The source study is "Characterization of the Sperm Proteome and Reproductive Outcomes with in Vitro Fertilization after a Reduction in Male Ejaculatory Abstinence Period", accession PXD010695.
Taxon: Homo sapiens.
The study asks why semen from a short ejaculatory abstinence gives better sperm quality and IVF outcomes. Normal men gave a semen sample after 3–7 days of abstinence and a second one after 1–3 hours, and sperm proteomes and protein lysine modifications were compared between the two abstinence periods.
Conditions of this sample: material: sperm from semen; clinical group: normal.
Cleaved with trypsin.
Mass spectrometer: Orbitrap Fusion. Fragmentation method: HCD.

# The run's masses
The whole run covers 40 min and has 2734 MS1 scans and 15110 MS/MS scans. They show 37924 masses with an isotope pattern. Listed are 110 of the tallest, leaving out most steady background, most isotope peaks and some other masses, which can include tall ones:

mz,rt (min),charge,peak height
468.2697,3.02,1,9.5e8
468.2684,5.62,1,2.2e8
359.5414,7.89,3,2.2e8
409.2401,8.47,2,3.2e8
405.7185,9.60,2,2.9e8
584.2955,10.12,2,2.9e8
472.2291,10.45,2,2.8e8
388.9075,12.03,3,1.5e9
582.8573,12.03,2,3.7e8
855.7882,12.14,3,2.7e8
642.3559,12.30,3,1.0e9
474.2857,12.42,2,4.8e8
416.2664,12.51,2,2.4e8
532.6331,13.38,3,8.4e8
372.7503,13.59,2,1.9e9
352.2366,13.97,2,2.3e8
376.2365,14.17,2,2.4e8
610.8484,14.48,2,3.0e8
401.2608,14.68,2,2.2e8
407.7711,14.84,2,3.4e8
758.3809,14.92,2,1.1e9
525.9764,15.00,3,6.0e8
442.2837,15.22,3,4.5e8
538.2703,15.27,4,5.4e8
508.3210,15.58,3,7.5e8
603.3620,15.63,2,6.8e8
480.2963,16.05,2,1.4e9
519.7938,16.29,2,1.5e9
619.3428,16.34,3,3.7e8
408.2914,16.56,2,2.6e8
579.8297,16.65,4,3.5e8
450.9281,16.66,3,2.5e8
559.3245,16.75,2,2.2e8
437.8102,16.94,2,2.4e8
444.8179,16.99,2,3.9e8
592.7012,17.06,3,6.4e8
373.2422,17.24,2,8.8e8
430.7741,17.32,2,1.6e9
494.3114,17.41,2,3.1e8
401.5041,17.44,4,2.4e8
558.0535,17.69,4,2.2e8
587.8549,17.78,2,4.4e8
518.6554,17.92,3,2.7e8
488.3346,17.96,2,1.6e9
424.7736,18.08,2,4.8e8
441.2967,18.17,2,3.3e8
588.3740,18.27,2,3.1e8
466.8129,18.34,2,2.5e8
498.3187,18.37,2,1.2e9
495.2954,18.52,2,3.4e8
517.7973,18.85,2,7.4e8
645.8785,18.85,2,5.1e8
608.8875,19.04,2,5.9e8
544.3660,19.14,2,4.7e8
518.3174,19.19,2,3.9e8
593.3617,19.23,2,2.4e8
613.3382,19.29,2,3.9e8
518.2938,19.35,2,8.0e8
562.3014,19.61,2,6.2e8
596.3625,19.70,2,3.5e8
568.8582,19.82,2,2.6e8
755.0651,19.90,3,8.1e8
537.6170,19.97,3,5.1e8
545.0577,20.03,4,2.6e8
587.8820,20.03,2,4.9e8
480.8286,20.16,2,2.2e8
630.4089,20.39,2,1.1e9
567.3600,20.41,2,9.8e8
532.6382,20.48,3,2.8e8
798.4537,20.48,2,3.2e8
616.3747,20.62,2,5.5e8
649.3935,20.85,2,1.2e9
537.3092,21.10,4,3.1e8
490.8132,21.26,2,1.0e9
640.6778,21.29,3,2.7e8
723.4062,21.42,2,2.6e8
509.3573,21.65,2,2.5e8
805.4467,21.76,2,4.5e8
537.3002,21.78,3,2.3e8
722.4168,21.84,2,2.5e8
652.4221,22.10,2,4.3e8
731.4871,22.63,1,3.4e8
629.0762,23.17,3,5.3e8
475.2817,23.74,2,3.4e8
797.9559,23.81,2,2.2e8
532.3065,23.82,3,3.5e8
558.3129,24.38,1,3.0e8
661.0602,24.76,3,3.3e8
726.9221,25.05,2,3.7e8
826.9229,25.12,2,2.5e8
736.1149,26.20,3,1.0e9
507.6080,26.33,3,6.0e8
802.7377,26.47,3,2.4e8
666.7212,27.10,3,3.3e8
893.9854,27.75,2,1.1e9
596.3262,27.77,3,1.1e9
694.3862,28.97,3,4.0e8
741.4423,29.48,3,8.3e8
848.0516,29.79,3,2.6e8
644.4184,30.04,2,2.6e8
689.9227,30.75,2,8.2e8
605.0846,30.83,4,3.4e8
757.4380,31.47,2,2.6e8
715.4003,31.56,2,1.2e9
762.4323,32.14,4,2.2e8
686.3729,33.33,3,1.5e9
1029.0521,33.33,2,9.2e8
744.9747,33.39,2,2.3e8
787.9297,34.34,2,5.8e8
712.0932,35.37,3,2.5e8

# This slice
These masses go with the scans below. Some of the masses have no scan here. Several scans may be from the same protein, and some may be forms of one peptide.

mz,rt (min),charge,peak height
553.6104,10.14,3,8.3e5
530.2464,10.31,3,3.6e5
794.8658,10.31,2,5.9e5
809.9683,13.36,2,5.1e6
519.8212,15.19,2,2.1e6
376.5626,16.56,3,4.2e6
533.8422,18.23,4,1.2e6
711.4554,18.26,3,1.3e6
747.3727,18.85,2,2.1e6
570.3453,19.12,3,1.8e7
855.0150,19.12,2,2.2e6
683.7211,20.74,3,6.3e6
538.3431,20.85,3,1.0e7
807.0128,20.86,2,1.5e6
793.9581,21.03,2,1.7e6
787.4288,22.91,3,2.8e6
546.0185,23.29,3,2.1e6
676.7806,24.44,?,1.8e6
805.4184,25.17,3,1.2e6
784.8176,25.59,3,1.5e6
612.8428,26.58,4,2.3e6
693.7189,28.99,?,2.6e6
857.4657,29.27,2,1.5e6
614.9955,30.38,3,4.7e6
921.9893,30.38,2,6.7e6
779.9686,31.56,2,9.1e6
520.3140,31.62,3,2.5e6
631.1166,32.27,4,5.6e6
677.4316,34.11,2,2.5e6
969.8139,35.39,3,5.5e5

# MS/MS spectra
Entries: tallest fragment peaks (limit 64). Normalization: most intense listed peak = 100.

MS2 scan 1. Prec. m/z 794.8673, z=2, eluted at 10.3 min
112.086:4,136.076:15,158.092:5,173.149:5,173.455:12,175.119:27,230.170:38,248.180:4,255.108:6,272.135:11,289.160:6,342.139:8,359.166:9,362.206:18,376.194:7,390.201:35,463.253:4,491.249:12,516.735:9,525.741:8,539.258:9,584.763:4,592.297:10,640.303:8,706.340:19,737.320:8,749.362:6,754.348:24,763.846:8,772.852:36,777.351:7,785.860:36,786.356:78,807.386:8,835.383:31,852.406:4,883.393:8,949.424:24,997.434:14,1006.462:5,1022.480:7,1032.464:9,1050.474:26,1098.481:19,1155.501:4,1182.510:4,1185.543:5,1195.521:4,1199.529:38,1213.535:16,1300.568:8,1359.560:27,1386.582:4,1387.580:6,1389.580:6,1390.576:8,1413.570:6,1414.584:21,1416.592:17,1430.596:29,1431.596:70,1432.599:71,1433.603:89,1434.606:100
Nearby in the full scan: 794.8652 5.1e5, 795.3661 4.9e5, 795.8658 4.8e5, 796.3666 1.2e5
Fragment ions: y1 +R 175.119, y2 +N 289.160, y3 +S 376.194, y4 +Y 539.258, y5 +T 640.303, y6 +N 754.348, y7 +E 883.393, y8 +N 997.434, y9 +T 1098.481, y10 +T 1199.529, b1 +[+229.1629]-C[+57.0215] 390.201, b2 +T 491.249, b3 +T 592.297, b4 +N 706.340, b5 +E 835.383, b6 +N 949.424, b7 +T 1050.474, b8 +Y 1213.535, b9 +S 1300.568, y1-NH3 158.092, y2-NH3 272.135, y3-NH3 359.166, y6-NH3 737.320, y10-NH3 1182.510, b7-H2O 1032.464, b8-H2O 1195.521, a1 362.206, a2 463.253, a5 807.386, a7 1022.480, a8 1185.543, precursor-H2O 2+ 785.860, precursor-NH3 2+ 786.356, imm. R-NH3 112.086, imm. Y 136.076, tag ion 230.170
Ranked matches:
1. [+229.1629]-C[+57.0215]TTNENTYSNR: 99%
Protein: Cilia- and flagella-associated protein 68 (CFAP68, Q9H5F2)

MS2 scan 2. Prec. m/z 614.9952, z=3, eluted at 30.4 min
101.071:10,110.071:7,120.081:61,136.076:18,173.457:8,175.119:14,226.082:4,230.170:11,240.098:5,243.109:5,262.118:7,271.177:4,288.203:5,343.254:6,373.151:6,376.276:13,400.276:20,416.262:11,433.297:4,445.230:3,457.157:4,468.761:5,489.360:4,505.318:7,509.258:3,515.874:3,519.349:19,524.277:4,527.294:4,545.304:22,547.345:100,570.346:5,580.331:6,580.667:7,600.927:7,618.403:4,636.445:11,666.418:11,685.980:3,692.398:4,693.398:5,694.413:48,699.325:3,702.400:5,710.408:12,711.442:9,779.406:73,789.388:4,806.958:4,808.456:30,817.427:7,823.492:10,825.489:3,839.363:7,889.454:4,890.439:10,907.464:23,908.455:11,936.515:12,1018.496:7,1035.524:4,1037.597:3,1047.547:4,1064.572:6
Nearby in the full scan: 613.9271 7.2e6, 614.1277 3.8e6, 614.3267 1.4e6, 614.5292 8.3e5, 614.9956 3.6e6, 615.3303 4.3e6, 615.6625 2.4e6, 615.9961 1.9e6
Fragment ions: y1 +R 175.119, y2 +L 288.203, y3 +Q 416.262, y4 +E 545.304, y6 +YA 779.406, y7 +Q 907.464, y8 +Q 1035.524, b1 +[+229.1629]-I 343.254, b2 +G 400.276, b3 +F 547.345, b4 +F 694.413, b5 +N 808.456, b6 +Q 936.515, b7 +Q 1064.572, y2-NH3 271.177, y4-H2O 527.294, y7-H2O 889.454, y7-NH3 890.439, y7-H2O 2+ 445.230, y8-NH3 1018.496, y8-H2O 2+ 509.258, b7-NH3 1047.547, a3 519.349, a4 666.418, int NQ 243.109, int FN 262.118, imm. Q 101.071, imm. F 120.081, imm. Y 136.076, tag ion 230.170
Ranked matches:
1. [+229.1629]-IGFFNQQYAEQLR: 99%
Protein: ATP-binding cassette sub-family F member 1 (ABCF1, Q8NE71)

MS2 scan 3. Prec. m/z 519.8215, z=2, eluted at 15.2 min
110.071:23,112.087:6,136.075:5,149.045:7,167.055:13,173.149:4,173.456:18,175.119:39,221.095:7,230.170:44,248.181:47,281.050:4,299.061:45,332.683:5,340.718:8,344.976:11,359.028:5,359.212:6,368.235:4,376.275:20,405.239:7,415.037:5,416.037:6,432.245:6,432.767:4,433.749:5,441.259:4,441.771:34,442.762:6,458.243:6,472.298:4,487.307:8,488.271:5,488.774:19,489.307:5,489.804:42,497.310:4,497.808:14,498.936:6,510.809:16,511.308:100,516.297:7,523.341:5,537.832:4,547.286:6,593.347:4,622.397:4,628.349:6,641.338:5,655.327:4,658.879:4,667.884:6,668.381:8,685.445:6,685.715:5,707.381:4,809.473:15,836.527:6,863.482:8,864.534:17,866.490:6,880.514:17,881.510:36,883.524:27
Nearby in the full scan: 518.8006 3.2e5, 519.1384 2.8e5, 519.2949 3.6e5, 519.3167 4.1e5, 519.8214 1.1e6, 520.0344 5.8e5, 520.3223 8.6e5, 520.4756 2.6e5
Fragment ions: no ion series assigned
Ranked matches: no peptide assigned

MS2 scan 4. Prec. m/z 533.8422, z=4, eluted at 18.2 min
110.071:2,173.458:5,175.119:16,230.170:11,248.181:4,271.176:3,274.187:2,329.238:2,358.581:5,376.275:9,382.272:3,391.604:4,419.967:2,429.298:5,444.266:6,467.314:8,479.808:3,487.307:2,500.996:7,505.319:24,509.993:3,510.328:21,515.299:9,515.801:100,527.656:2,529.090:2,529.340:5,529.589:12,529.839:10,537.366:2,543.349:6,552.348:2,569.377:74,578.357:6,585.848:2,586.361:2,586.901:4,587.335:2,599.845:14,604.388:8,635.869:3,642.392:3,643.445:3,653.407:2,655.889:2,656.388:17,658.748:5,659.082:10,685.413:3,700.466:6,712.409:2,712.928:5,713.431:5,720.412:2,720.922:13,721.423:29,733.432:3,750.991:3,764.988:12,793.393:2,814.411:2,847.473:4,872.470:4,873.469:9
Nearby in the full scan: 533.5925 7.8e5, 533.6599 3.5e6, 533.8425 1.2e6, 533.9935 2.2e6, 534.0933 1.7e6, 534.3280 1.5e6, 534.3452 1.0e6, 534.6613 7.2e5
Fragment ions: y1 +K[+229.1629] 376.275, y2 +E 505.319, y3 +V 604.388, y4 +E 733.432, y5 +N 847.473, b3 2+ +[+229.1629]-K[+229.1629]K[+229.1629]E 537.366, b3 3+ 358.581, b4 2+ +V 586.901, b4 3+ 391.604, b5 2+ +I 643.445, b5 3+ 429.298, b6 2+ +N 700.466, b6 3+ 467.314, b7 2+ +E 764.988, b7 3+ 510.328, b8 3+ +V 543.349, b9 3+ +E 586.361, y2-H2O 487.307, precursor-H2O 4+ 529.340, precursor-NH3 4+ 529.589, tag ion 230.170, precursor-NH3 4+ 13C 529.839
Ranked matches:
1. [+229.1629]-K[+229.1629]K[+229.1629]EVINEVEK[+229.1629]: 99%
Protein: STE20-like serine/threonine-protein kinase (SLK, Q9H2G2)

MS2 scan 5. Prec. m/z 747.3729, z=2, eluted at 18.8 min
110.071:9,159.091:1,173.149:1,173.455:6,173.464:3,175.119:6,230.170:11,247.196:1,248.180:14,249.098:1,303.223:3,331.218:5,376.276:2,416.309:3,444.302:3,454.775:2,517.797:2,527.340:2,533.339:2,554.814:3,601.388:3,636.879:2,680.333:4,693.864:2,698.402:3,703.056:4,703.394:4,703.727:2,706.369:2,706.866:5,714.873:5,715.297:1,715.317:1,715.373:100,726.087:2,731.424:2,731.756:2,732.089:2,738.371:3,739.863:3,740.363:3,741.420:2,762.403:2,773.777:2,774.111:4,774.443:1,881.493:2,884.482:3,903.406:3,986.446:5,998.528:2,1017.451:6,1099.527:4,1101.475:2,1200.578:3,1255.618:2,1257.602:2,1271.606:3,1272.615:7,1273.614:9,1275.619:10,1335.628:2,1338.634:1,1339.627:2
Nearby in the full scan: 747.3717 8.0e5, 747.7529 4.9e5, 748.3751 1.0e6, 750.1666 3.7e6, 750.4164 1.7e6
Fragment ions: y1 +R 175.119, y7 903.406, b1 +[+229.1629]-T 331.218, b2 +L 444.302, b5 +M[+15.9949]GN 762.403, y5-NH3 715.317, y8-CH4SO 986.446, y9-CH4SO 1099.527, b3-CH4SO 527.340, b5-CH4SO 698.402, b6-CH4SO 884.482, b7-CH4SO 998.528, a1 303.223, a2 416.309, precursor-CH4SO 2+ 715.373, precursor-H2O 2+ 738.371, imm. W 159.091, tag ion 230.170
Ranked matches:
1. [+229.1629]-TLM[+15.9949]GNWNQER: 90%
Protein: Cilia- and flagella-associated protein 68 (CFAP68, Q9H5F2)

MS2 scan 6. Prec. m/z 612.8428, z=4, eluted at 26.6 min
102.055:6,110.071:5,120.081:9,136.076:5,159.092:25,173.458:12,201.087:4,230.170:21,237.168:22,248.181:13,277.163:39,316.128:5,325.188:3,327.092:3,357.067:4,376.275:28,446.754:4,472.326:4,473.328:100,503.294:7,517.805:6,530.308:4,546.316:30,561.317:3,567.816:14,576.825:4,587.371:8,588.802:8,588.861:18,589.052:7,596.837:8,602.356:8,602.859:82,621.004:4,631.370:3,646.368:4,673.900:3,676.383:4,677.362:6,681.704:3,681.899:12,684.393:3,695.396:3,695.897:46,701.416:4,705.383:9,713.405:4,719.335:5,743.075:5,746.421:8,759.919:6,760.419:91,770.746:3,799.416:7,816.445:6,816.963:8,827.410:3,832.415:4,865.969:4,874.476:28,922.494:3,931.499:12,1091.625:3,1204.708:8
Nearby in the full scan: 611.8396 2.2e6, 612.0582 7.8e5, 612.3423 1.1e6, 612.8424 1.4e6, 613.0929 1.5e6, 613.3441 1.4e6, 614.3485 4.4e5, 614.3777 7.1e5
Fragment ions: y1 +K[+229.1629] 376.275, y2 +P 473.328, y2 2+ 237.168, y3 +N 587.371, y4 +N 701.416, y5 +D 816.445, b5 2+ 517.805, b6 +G 1091.625, b6 2+ 546.316, b7 +L 1204.708, b7 2+ 602.859, b8 2+ +W 695.897, b9 2+ +E 760.419, b10 2+ +I 816.963, b11 2+ +D 874.476, b12 2+ +N 931.499, y4-NH3 684.393, y5-NH3 799.416, b11-NH3 2+ 865.969, b12-H2O 2+ 922.494, int WE 316.128, imm. E 102.055, imm. F 120.081, imm. W 159.092, tag ion 230.170
Ranked matches:
1. [+229.1629]-K[+229.1629]GFNEGLWEIDNNPK[+229.1629]: 99%
Protein: PC4 and SFRS1-interacting protein (PSIP1, O75475)

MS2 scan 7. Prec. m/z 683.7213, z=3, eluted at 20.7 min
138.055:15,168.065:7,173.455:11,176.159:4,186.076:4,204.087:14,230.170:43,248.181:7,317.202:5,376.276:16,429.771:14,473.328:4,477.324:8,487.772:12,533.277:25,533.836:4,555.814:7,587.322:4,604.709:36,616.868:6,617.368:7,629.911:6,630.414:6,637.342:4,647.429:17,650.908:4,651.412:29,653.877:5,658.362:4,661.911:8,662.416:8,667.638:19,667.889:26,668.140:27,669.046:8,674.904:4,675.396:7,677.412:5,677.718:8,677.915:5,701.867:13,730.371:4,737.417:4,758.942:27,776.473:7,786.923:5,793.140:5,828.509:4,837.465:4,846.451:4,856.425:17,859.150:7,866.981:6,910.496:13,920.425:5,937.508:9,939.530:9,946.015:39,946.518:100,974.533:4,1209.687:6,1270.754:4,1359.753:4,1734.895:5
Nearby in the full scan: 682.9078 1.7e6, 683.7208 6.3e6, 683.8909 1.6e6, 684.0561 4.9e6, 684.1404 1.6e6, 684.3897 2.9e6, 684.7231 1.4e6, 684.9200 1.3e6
Fragment ions: y1 +K[+229.1629] 376.276, y2 +T 477.324, y4 +GL 647.429, y5 +E 776.473, y6 +Y 939.530, y8 2+ +GK[+229.1629] 677.412, y9 2+ +Y 758.942, y11 2+ +TD 866.981, b1 +[+229.1629]-S 317.202, b3 +TD 533.277, b6 2+ +YGK[+229.1629] 555.814, b7 2+ +Y 637.342, b8 2+ +E 701.867, b9 2+ +G 730.371, b10 2+ +L 786.923, precursor-H2O 3+ 677.718, tag ion 230.170, y8 2+ 13C 677.915
Ranked matches:
1. [+229.1629]-STDYGK[+229.1629]YEGLTK[+229.1629]: 99%
Protein: Exocyst complex component 1 (EXOC1, Q9NV70)

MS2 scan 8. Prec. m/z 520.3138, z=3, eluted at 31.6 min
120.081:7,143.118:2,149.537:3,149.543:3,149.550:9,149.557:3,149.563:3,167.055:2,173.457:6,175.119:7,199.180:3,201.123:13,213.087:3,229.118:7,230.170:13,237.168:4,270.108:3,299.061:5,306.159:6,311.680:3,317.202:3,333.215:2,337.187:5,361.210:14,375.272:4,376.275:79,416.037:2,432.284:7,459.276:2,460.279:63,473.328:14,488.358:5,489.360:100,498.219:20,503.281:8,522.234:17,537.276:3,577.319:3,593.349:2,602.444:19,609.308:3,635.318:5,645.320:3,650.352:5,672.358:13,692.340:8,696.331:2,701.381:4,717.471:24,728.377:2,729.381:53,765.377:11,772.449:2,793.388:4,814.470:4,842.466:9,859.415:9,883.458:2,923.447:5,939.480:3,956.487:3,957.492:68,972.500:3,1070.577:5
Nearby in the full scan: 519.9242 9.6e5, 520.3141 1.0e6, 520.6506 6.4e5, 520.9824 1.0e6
Fragment ions: y1 +K[+229.1629] 376.275, y2 +L 489.360, y3 +I 602.444, y4 +D 717.471, b1 +[+229.1629]-M 361.210, b2 +V 460.279, b4 +PN[+0.9840] 672.358, b5 +G 729.381, b6 +L 842.466, b7 +D 957.492, b8 +I 1070.577, b7-H2O 939.480, a1 333.215, a2 432.284, a5 701.381, a6 814.470, int LD-CO 201.123, int PN[+0.9840] 213.087, int LD 229.118, int PN[+0.9840]G 270.108, int PN[+0.9840]GLD 498.219, tag ion 230.170
Ranked matches:
1. [+229.1629]-MVPN[+0.9840]GLDILK[+229.1629]: 98%
Protein: Glycogen debranching enzyme (AGL, P35573)

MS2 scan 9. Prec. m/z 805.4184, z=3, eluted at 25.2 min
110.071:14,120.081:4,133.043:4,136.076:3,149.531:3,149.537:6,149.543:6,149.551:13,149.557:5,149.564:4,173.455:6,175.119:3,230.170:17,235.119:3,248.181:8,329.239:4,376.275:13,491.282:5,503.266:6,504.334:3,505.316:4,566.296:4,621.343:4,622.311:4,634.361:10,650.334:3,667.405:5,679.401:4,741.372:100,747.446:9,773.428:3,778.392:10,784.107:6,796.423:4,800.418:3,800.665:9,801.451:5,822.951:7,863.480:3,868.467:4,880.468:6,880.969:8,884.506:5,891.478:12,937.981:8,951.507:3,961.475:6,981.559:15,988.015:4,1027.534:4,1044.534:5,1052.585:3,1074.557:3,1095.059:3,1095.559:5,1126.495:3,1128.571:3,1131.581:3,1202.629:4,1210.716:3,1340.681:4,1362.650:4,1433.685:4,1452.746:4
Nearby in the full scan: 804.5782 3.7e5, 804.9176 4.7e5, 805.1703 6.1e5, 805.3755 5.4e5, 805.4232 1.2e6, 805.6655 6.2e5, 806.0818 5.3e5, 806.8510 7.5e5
Fragment ions: y1 +K[+229.1629] 376.275, y2 +E 505.316, y3 +E 634.361, y4 +L 747.446, y5 +H 884.506, y6 +P 981.559, y6 2+ 491.282, y7 +A 1052.585, y10 +GAC[+57.0215] 1340.681, b1 +[+229.1629]-V 329.239, b5 801.451, b6 +C[+57.0215] 961.475, b7 +L 1074.557, b8 +G 1131.581, b9 +A 1202.629, b10 +C[+57.0215] 1362.650, b11 +A 1433.685, imm. H 110.071, imm. C(cam) 133.043, tag ion 230.170
Ranked matches:
1. [+229.1629]-VWSQAC[+57.0215]LGAC[+57.0215]APHLEEK[+229.1629]: 99%
Protein: Xylulose kinase (XYLB, O75191)

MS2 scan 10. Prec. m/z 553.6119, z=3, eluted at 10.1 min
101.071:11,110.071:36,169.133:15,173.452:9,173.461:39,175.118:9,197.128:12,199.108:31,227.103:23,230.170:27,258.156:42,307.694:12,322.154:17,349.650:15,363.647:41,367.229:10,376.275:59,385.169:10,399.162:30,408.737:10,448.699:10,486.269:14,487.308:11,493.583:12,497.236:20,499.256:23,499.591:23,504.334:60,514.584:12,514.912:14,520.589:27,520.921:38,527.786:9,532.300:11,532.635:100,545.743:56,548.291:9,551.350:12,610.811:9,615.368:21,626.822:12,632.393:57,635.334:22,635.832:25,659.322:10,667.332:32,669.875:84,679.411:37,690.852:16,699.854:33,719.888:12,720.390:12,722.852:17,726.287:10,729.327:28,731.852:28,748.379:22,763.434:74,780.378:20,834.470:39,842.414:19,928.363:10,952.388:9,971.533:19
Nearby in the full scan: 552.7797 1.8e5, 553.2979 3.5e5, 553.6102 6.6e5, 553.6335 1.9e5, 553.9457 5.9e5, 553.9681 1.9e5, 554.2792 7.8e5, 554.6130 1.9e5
Fragment ions: y1 +K[+229.1629] 376.275, y2 +Q 504.334, y3 +Q 632.393, y4 +M 763.434, y5 +A 834.470, y6 +H 971.533, y6 2+ 486.269, y9 2+ +NTM[+15.9949] 667.332, y10 2+ +E 731.852, y11 2+ +P 780.378, y11 3+ 520.589, b2 +VP 197.128, b8 2+ 448.699, y2-NH3 487.308, y3-NH3 615.368, y9-CH4SO 2+ 635.334, y10-CH4SO 2+ 699.854, y10-H2O 2+ 722.852, y11-CH4SO 2+ 748.379, a2 169.133, int PENTM[+15.9949]H 726.287, imm. Q 101.071, imm. H 110.071, tag ion 230.170, y11 3+ 13C 520.921, y9-CH4SO 2+ 13C 635.832
Ranked matches:
1. VPENTM[+15.9949]HAMQQK[+229.1629]: 99%
Protein: Alpha-actinin-1 (ACTN1, P12814)

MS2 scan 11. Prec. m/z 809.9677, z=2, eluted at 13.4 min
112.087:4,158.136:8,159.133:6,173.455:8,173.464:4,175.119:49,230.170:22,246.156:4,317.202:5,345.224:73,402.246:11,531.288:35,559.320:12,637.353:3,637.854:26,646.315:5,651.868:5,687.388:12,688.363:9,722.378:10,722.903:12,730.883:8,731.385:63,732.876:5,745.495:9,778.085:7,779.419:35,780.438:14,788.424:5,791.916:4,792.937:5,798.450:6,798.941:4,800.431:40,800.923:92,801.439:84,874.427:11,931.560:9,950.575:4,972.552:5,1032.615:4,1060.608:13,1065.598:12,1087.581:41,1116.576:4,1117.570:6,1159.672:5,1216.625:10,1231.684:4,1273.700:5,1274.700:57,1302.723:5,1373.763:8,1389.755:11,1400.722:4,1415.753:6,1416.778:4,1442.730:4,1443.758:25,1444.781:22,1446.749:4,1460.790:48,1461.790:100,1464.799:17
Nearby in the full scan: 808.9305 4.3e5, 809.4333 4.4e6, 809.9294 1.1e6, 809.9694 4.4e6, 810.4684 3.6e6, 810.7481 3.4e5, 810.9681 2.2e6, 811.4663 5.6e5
Fragment ions: y1 +R 175.119, y2 +A 246.156, y3 +V 345.224, y5 +VD 559.320, y6 +E 688.363, y8 +GE 874.427, y9 +K[+229.1629] 1231.684, y10 +A 1302.723, y10 2+ 651.868, b1 +[+229.1629]-S 317.202, b3 +AK[+229.1629] 745.495, b5 +GE 931.560, b6 +E 1060.608, b7 +V 1159.672, b8 +D 1274.700, b8 2+ 637.854, b9 +V 1373.763, b9 2+ 687.388, b10 2+ +A 722.903, a6 1032.615, imm. R-NH3 112.087, tag ion 230.170
Ranked matches:
1. [+229.1629]-SAK[+229.1629]GEEVDVAR: 90%
Protein: N(G),N(G)-dimethylarginine dimethylaminohydrolase 1 (DDAH1, O94760)

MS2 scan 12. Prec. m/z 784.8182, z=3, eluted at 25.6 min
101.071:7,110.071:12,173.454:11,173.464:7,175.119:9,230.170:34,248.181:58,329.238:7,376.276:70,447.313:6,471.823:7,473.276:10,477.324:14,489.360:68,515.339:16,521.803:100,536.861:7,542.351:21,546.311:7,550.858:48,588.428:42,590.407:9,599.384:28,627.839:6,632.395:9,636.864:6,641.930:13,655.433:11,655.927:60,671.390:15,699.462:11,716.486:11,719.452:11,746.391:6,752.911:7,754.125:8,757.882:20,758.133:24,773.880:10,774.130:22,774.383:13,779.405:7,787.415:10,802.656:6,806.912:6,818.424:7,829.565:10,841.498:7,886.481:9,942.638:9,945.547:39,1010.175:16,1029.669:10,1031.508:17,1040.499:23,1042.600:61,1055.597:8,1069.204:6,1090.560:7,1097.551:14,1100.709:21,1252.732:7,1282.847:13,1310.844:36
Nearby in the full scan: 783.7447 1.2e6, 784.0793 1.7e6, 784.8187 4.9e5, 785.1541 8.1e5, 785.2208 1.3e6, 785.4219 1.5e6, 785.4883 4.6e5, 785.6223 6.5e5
Fragment ions: y1 +K[+229.1629] 376.276, y2 +T 477.324, y3 +L 590.407, y4 +E 719.452, y6 +PE 945.547, y6 2+ 473.276, y7 +P 1042.600, y7 2+ 521.803, y9 +PL 1252.732, b4 942.638, b4 2+ 471.823, b5 +S 1029.669, b5 2+ 515.339, b6 +A 1100.709, b6 2+ 550.858, b7 2+ +P 599.384, b8 +L 1310.844, b8 2+ 655.927, a8 1282.847, tag ion 230.170
Ranked matches:
1. [+229.1629]-EK[+229.1629]IISAPLPPEELTK[+229.1629]: 99%
Protein: Phosphorylase b kinase regulatory subunit alpha, liver isoform (PHKA2, P46019)

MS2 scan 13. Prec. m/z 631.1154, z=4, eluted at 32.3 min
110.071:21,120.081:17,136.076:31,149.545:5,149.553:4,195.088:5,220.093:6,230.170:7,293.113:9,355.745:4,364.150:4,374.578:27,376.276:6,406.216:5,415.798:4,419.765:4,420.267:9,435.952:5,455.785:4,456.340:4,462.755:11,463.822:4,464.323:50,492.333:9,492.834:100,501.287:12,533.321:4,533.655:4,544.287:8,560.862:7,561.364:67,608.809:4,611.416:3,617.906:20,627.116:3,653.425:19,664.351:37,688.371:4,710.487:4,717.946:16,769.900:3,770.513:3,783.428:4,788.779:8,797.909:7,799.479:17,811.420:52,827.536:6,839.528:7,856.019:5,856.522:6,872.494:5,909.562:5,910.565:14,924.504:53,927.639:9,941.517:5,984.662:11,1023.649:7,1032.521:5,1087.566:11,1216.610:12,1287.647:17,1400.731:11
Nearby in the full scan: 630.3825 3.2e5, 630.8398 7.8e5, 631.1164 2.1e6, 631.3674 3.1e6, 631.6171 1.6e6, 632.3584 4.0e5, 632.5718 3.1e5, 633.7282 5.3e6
Fragment ions: y1 +K[+229.1629] 376.276, y3 2+ +PK[+229.1629] 415.798, y4 +P 927.639, y4 2+ 464.323, y5 +G 984.662, y5 2+ 492.834, y6 2+ +H 561.364, y6 3+ 374.578, y7 2+ +L 617.906, y8 2+ +A 653.425, y8 3+ 435.952, y9 2+ +E 717.946, y10 2+ +Y 799.479, y10 3+ 533.321, y11 2+ +L 856.019, b3 +[+229.1629]-DGV 501.287, b4 +Y 664.351, b5 +F 811.420, b6 +L 924.504, b7 +Y 1087.566, b8 +E 1216.610, b9 +A 1287.647, b10 +L 1400.731, b12 2+ +HG 797.909, a5 783.428, int HG 195.088, int YE 293.113, int YEA 364.150, imm. H 110.071, imm. F 120.081, imm. Y 136.076, tag ion 230.170, y10 3+ 13C 533.655, y11 2+ 13C 856.522
Ranked matches:
1. [+229.1629]-DGVYFLYEALHGPPK[+229.1629]K[+229.1629]: 99%
Protein: Adenylosuccinate synthetase isozyme 2 (ADSS2, P30520)

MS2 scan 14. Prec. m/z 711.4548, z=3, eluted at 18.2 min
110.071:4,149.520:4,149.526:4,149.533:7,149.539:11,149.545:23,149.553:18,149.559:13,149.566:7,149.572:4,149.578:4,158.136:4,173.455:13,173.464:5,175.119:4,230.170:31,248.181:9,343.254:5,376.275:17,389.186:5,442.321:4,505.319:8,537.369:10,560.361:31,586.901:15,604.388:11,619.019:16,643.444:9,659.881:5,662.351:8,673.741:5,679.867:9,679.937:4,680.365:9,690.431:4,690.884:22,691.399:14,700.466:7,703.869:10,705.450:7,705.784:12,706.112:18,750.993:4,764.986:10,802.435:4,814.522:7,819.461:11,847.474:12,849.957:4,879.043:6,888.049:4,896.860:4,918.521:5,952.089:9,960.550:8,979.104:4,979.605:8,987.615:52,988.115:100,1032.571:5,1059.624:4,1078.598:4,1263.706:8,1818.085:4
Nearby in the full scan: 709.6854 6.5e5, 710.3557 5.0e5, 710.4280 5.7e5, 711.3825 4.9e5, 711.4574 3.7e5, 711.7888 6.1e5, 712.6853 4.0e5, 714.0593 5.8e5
Same neutral mass as scan 4, at another charge and at about the same time. Shared peaks include scan 4's b4 2+, b5 2+, b6 2+, b7 2+, y1, y2, y3 and y5.
Fragment ions: y1 +K[+229.1629] 376.275, y2 +E 505.319, y3 +V 604.388, y5 +NE 847.474, y6 +I 960.550, y7 +V 1059.624, b3 2+ +[+229.1629]-K[+229.1629]K[+229.1629]E 537.369, b4 2+ +V 586.901, b5 2+ +I 643.444, b6 2+ +N 700.466, b7 2+ +E 764.986, b8 2+ +V 814.522, b9 2+ +E 879.043, precursor-H2O 3+ 705.450, precursor-NH3 3+ 705.784, tag ion 230.170, precursor-NH3 3+ 13C 706.112
Ranked matches:
1. [+229.1629]-K[+229.1629]K[+229.1629]EVINEVEK[+229.1629]: 99%
Protein: STE20-like serine/threonine-protein kinase (SLK, Q9H2G2)

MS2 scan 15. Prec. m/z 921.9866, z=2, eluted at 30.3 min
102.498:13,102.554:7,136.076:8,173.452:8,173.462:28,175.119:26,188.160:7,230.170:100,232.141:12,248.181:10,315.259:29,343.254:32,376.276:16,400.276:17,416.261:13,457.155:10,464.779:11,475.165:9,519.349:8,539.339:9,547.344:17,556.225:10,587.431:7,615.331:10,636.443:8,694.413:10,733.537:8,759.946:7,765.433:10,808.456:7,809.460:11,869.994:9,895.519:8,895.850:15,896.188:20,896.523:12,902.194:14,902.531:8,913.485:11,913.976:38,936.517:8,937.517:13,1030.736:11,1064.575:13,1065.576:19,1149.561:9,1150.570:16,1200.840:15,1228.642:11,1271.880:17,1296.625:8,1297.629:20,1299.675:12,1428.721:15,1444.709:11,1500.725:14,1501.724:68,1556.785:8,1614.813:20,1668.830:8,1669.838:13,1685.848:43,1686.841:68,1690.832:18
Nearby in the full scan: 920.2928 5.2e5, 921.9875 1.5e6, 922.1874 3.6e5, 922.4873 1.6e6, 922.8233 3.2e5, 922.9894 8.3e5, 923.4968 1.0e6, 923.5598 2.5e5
The same neutral mass as scan 2, at another charge and at about the same time. Shared peaks include that scan's b2, b3, b4, b5, b6, b7, y1 and y3.
Fragment ions: y1 +R 175.119, y3 +QL 416.261, y9 1149.561, y10 +F 1296.625, y12 +GF 1500.725, b1 +[+229.1629]-I 343.254, b2 +G 400.276, b3 +F 547.344, b4 +F 694.413, b5 +N 808.456, b6 +Q 936.517, b7 +Q 1064.575, a1 315.259, a3 519.349, imm. Y 136.076, tag ion 230.170
Ranked matches:
1. [+229.1629]-IGFFNQQYAEQLR: 99%
Protein: ATP-binding cassette sub-family F member 1 (ABCF1, Q8NE71)

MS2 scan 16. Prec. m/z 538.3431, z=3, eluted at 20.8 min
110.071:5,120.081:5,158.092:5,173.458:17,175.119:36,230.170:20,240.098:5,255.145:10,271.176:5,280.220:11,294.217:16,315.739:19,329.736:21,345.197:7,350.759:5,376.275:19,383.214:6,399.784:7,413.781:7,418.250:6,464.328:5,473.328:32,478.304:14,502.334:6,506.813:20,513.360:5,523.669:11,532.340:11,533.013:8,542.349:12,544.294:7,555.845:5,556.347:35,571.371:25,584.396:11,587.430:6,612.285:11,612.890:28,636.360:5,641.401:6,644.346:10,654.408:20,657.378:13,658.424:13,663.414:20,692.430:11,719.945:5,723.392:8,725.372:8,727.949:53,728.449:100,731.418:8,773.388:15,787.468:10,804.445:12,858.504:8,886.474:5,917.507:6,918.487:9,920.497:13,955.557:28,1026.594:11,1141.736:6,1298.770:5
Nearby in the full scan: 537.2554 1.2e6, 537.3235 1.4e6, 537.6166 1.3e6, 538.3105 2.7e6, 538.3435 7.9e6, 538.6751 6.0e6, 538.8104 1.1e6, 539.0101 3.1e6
Fragment ions: y1 +R 175.119, y4 +LTL 502.334, y6 +GV 658.424, y7 +E 787.468, y8 +A 858.504, y9 +P 955.557, y10 +A 1026.594, b1 +[+229.1629]-K[+229.1629] 587.430, b1 2+ 294.217, b2 2+ +A 329.736, b4 2+ +PA 413.781, b5 2+ +E 478.304, b6 2+ +G 506.813, b7 2+ +V 556.347, b8 2+ +L 612.890, b9 2+ +T 663.414, y1-NH3 158.092, y2-NH3 271.176, y6-NH3 641.401, b9-H2O 2+ 654.408, precursor-H2O 3+ 532.340, tag ion 230.170
Ranked matches:
1. [+229.1629]-K[+229.1629]APAEGVLTLR: 99%
Protein: Epidermal growth factor receptor kinase substrate 8-like protein 2 (EPS8L2, Q9H6S3)
Probably mixed in: [+229.1629]-TSPEELLNDHAR (3+), giving y3 383.214, b2 418.250, y5 612.285, b4 644.346, y6 725.372, b5 773.388, b6 886.474

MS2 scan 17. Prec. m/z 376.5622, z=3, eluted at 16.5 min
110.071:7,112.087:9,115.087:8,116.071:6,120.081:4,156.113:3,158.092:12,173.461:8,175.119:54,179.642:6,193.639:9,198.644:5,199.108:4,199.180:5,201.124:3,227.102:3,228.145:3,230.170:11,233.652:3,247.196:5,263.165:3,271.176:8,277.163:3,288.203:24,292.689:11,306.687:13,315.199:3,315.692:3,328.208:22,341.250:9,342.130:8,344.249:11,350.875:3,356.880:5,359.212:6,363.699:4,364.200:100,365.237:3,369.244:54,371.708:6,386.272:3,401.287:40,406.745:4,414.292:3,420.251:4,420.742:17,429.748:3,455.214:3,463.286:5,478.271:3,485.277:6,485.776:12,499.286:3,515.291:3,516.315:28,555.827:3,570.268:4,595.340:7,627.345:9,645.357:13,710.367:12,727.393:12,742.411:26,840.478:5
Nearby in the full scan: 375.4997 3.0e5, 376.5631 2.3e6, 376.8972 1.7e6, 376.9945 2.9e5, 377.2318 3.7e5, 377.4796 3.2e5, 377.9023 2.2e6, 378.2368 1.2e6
Fragment ions: y1 +R 175.119, y2 +I 288.203, y3 +L 401.287, y4 +D 516.315, y5 +E 645.357, y6 +P 742.411, y6 2+ 371.708, b1 +[+229.1629]-R 386.272, b1 2+ 193.639, b3 2+ +PE 306.687, b4 +D 727.393, b4 2+ 364.200, b5 +L 840.478, b5 2+ 420.742, y1-NH3 158.092, y2-NH3 271.176, y4-NH3 499.286, y5-H2O 627.345, b2-NH3 2+ 233.652, b3-NH3 595.340, b4-NH3 710.367, int PE-CO 199.108, int PE 227.102, int PED 342.130, int PEDL 455.214, imm. R-NH3 112.087, tag ion 230.170
Ranked matches:
1. [+229.1629]-RPEDLIR: 50%
2. [+229.1629]-RPEDILR: 50%
Protein: DNA-directed RNA polymerase I subunit RPA1 (POLR1A, O95602) (or a close relative)

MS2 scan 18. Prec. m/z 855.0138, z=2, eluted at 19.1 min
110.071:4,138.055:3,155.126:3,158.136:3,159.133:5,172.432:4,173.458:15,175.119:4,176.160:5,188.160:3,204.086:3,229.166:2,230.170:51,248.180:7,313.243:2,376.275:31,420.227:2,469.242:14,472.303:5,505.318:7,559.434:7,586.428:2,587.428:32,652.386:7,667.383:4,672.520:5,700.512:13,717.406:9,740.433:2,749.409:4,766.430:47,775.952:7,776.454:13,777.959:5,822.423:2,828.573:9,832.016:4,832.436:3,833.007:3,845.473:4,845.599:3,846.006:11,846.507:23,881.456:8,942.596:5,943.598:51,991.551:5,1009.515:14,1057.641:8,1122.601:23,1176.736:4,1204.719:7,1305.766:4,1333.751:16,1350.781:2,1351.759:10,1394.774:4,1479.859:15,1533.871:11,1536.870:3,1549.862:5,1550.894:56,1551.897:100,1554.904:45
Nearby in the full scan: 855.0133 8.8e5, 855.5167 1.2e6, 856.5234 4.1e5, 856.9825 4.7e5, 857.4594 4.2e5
Fragment ions: y1 +K[+229.1629] 376.275, y2 +E 505.318, y3 +F 652.386, y4 +N 766.430, y5 +D 881.456, y6 +Q 1009.515, y7 +I 1122.601, b1 +[+229.1629]-K[+229.1629] 587.428, b2 +I 700.512, b3 +Q 828.573, b4 +D 943.598, b4 2+ 472.303, b5 +N 1057.641, b6 +F 1204.719, b7 +E 1333.751, b7 2+ 667.383, y4-NH3 749.409, a1 559.434, a2 672.520, a7 1305.766, precursor-H2O 2+ 846.006, precursor-NH3 2+ 846.507, tag ion 230.170
Ranked matches:
1. [+229.1629]-K[+229.1629]IQDNFEK[+229.1629]: 99%
Protein: Glycogen debranching enzyme (AGL, P35573)

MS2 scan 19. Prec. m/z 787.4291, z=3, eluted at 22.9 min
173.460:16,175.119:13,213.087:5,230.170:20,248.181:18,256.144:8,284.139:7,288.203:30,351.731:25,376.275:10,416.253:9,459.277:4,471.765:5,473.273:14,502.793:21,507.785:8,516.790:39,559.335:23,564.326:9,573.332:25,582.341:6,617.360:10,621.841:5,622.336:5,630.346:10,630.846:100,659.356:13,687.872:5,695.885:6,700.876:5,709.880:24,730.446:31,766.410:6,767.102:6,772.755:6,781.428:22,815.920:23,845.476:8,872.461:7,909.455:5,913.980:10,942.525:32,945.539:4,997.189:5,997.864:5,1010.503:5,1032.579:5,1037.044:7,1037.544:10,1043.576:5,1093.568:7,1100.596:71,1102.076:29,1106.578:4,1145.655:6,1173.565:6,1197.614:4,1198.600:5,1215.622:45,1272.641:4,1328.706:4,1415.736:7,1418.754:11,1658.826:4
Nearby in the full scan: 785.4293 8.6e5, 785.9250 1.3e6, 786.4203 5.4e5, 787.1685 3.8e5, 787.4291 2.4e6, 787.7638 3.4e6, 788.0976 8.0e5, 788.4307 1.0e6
Fragment ions: y1 +R 175.119, y2 +I 288.203, y5 +TVE 617.360, y6 +I 730.446, y7 +D 845.476, y8 +P 942.525, y8 2+ 471.765, y9 +T 1043.576, y10 +G 1100.596, y11 +N[+0.9840] 1215.622, y12 +I 1328.706, y13 +S 1415.736, y15 +EN 1658.826, b2 2+ +[+229.1629]-K[+229.1629]D 351.731, b3 2+ +E 416.253, b4 +N 945.539, b4 2+ 473.273, b5 +S 1032.579, b5 2+ 516.790, b6 +I 1145.655, b6 2+ 573.332, b7 2+ +N[+0.9840] 630.846, b8 2+ +G 659.356, b9 +T 1418.754, b9 2+ 709.880, b11 2+ +PD 815.920, b12 2+ +I 872.461, b15 2+ +TVE 1037.044, y11-H2O 1197.614, y11-NH3 1198.600, b5-H2O 2+ 507.785, b6-H2O 2+ 564.326, b7-H2O 2+ 621.841, b7-NH3 2+ 622.336, b9-H2O 2+ 700.876, b13-H2O 2+ 913.980, precursor-H2O 3+ 781.428, int PD 213.087, tag ion 230.170, b15 2+ 13C 1037.544
Ranked matches:
1. [+229.1629]-K[+229.1629]DENSIN[+0.9840]GTPDITVEIR: 99%
Protein: Glycogen debranching enzyme (AGL, P35573)

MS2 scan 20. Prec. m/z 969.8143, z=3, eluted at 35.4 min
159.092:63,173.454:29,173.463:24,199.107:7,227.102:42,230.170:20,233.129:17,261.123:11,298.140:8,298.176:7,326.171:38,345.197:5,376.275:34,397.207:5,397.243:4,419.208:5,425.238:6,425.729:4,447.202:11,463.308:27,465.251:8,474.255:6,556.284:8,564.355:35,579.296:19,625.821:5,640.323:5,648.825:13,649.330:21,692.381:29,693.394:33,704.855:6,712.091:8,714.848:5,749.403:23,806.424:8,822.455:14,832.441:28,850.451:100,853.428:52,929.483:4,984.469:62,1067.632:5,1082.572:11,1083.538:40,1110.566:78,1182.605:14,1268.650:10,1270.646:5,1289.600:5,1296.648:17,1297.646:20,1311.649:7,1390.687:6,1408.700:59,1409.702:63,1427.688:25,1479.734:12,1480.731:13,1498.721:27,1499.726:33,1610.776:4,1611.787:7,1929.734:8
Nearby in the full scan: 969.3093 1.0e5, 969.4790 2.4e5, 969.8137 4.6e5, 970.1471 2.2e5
Fragment ions: y1 +K[+229.1629] 376.275, y2 +S 463.308, y3 +T 564.355, y4 +E 693.394, y5 +C[+57.0215] 853.428, y6 +M 984.469, y7 +V 1083.538, y8 +V 1182.605, y9 +E 1311.649, y10 +P 1408.700, y10 2+ 704.855, y11 +A 1479.734, y12 +M 1610.776, b1 +[+229.1629]-D 345.197, b3 +SF 579.296, b4 +I 692.381, b5 +G 749.403, b6 +T 850.451, b8 +PY 1110.566, b9 +W 1296.648, b10 +M 1427.688, b11 +A 1498.721, y10-H2O 1390.687, b6-H2O 832.441, a6 822.455, a8 1082.572, a9 1268.650, int TP 199.107, int PE 227.102, int PY-CO 233.129, int PY 261.123, int APE 298.140, int PEV 326.171, int APEV 397.207, int PEVV 425.238, int PYW 447.202, int PEVVM 556.284, imm. W 159.092, tag ion 230.170, b9 13C 1297.646, y10 13C 1409.702, y11 13C 1480.731, b11 13C 1499.726, y12 13C 1611.787
Ranked matches:
1. [+229.1629]-DSFIGTPYWMAPEVVMC[+57.0215]ETSK[+229.1629] selected as M+1: 99%
Protein: STE20-like serine/threonine-protein kinase (SLK, Q9H2G2)

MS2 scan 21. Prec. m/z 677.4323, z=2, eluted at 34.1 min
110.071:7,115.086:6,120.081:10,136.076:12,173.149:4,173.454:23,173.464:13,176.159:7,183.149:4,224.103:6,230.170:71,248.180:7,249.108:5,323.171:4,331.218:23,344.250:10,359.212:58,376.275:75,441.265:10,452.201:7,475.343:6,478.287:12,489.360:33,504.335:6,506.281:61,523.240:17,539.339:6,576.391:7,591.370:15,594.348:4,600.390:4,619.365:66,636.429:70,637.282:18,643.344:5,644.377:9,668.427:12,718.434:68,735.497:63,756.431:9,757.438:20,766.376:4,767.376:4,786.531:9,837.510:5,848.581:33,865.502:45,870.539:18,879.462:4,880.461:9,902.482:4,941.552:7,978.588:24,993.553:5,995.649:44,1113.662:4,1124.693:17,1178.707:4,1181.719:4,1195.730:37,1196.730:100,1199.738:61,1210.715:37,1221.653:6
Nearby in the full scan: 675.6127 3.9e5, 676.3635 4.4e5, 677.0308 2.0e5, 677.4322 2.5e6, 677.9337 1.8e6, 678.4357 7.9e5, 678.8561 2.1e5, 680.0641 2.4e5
Fragment ions: y1 +K[+229.1629] 376.275, y2 +L 489.360, y3 +F 636.429, y4 +V 735.497, y5 +I 848.581, y6 +F 995.649, b1 +[+229.1629]-E 359.212, b2 +F 506.281, b3 +I 619.365, b4 +V 718.434, b5 +F 865.502, b6 +L 978.588, a1 331.218, a2 478.287, a3 591.370, a5 837.510, precursor-H2O 2+ 668.427, imm. F 120.081, tag ion 230.170
Ranked matches:
1. [+229.1629]-EFIVFLK[+229.1629]: 99%
Protein: UPF0538 protein C2orf76 (C2orf76, Q3KRA6)

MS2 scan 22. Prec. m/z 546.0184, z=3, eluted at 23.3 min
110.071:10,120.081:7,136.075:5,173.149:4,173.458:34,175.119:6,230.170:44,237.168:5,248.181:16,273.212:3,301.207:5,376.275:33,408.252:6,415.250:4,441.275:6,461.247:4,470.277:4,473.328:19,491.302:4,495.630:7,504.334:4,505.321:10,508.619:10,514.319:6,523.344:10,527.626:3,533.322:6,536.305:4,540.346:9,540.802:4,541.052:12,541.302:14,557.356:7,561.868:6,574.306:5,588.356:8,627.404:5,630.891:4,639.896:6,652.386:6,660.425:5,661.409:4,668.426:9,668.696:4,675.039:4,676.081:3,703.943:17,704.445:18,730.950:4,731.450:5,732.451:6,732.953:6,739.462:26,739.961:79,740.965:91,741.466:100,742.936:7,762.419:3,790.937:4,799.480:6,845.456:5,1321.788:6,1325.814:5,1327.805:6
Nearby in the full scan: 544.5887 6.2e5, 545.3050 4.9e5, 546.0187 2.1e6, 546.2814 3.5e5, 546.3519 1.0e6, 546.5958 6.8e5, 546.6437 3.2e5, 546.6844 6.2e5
Fragment ions: y1 +K[+229.1629] 376.275, y2 +F 523.344, y3 +E 652.386, y4 2+ +K[+229.1629] 505.321, y5 2+ +I 561.868, y7 2+ +NV 668.426, b1 +[+229.1629]-A 301.207, b2 +N 415.250, b3 +V 514.319, b4 +I 627.404, b6 2+ +K[+229.1629]E 557.356, b7 2+ +F 630.891, a1 273.212, precursor-NH3 3+ 540.346, imm. F 120.081, tag ion 230.170
Ranked matches:
1. [+229.1629]-ANVIK[+229.1629]EFK[+229.1629]: 99%
Protein: Izumo sperm-egg fusion protein 2 (IZUMO2, Q6UXV1)

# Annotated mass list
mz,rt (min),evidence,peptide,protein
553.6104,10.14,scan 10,VPENTM[+15.9949]HAMQQK[+229.1629],ACTN1
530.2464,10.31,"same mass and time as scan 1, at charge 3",[+229.1629]-C[+57.0215]TTNENTYSNR,CFAP68
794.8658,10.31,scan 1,[+229.1629]-C[+57.0215]TTNENTYSNR,CFAP68
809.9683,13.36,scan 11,[+229.1629]-SAK[+229.1629]GEEVDVAR,DDAH1
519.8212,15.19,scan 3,not assigned,-
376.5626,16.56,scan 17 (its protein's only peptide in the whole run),[+229.1629]-RPEDLIR (I or L uncertain),POLR1A (or a close relative) (rests on one peptide)
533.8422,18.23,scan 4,[+229.1629]-K[+229.1629]K[+229.1629]EVINEVEK[+229.1629],SLK
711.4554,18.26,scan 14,[+229.1629]-K[+229.1629]K[+229.1629]EVINEVEK[+229.1629],SLK
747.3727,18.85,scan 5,[+229.1629]-TLM[+15.9949]GNWNQER,CFAP68
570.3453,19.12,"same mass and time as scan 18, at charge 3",[+229.1629]-K[+229.1629]IQDNFEK[+229.1629],AGL
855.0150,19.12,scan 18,[+229.1629]-K[+229.1629]IQDNFEK[+229.1629],AGL
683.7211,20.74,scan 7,[+229.1629]-STDYGK[+229.1629]YEGLTK[+229.1629],EXOC1
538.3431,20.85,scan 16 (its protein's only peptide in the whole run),[+229.1629]-K[+229.1629]APAEGVLTLR,EPS8L2 (rests on one peptide)
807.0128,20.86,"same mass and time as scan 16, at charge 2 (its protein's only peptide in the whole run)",[+229.1629]-K[+229.1629]APAEGVLTLR,EPS8L2 (rests on one peptide)
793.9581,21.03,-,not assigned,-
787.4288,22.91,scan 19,[+229.1629]-K[+229.1629]DENSIN[+0.9840]GTPDITVEIR,AGL
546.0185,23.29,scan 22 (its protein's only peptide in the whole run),[+229.1629]-ANVIK[+229.1629]EFK[+229.1629],IZUMO2 (rests on one peptide)
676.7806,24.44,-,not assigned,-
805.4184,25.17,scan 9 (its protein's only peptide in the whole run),[+229.1629]-VWSQAC[+57.0215]LGAC[+57.0215]APHLEEK[+229.1629],XYLB (rests on one peptide)
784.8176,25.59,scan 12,[+229.1629]-EK[+229.1629]IISAPLPPEELTK[+229.1629],PHKA2
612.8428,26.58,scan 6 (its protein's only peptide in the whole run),[+229.1629]-K[+229.1629]GFNEGLWEIDNNPK[+229.1629],PSIP1 (rests on one peptide)
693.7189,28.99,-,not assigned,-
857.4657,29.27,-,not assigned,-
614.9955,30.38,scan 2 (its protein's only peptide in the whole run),[+229.1629]-IGFFNQQYAEQLR,ABCF1 (rests on one peptide)
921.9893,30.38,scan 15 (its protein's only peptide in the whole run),[+229.1629]-IGFFNQQYAEQLR,ABCF1 (rests on one peptide)
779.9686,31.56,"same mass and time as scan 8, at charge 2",[+229.1629]-MVPN[+0.9840]GLDILK[+229.1629],AGL
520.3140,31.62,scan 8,[+229.1629]-MVPN[+0.9840]GLDILK[+229.1629],AGL
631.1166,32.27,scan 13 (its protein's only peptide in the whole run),[+229.1629]-DGVYFLYEALHGPPK[+229.1629]K[+229.1629],ADSS2 (rests on one peptide)
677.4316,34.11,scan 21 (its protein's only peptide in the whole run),[+229.1629]-EFIVFLK[+229.1629],C2orf76 (rests on one peptide)
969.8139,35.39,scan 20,[+229.1629]-DSFIGTPYWMAPEVVMC[+57.0215]ETSK[+229.1629] selected as M+1,SLK

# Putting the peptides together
- Scans 1 and 5: 2 peptides of Cilia- and flagella-associated protein 68 (CFAP68, Q9H5F2). These scans cover residues 57-77 of its 150 residues.
- Scans 4, 14 and 20: 2 peptides of STE20-like serine/threonine-protein kinase (SLK, Q9H2G2). These scans cover residues 188-208 and 926-935 of its 1235 residues.
- Scans 8, 18 and 19: 3 peptides of Glycogen debranching enzyme (AGL, P35573). These scans cover residues 791-807, 1167-1176 and 1330-1337 of its 1532 residues.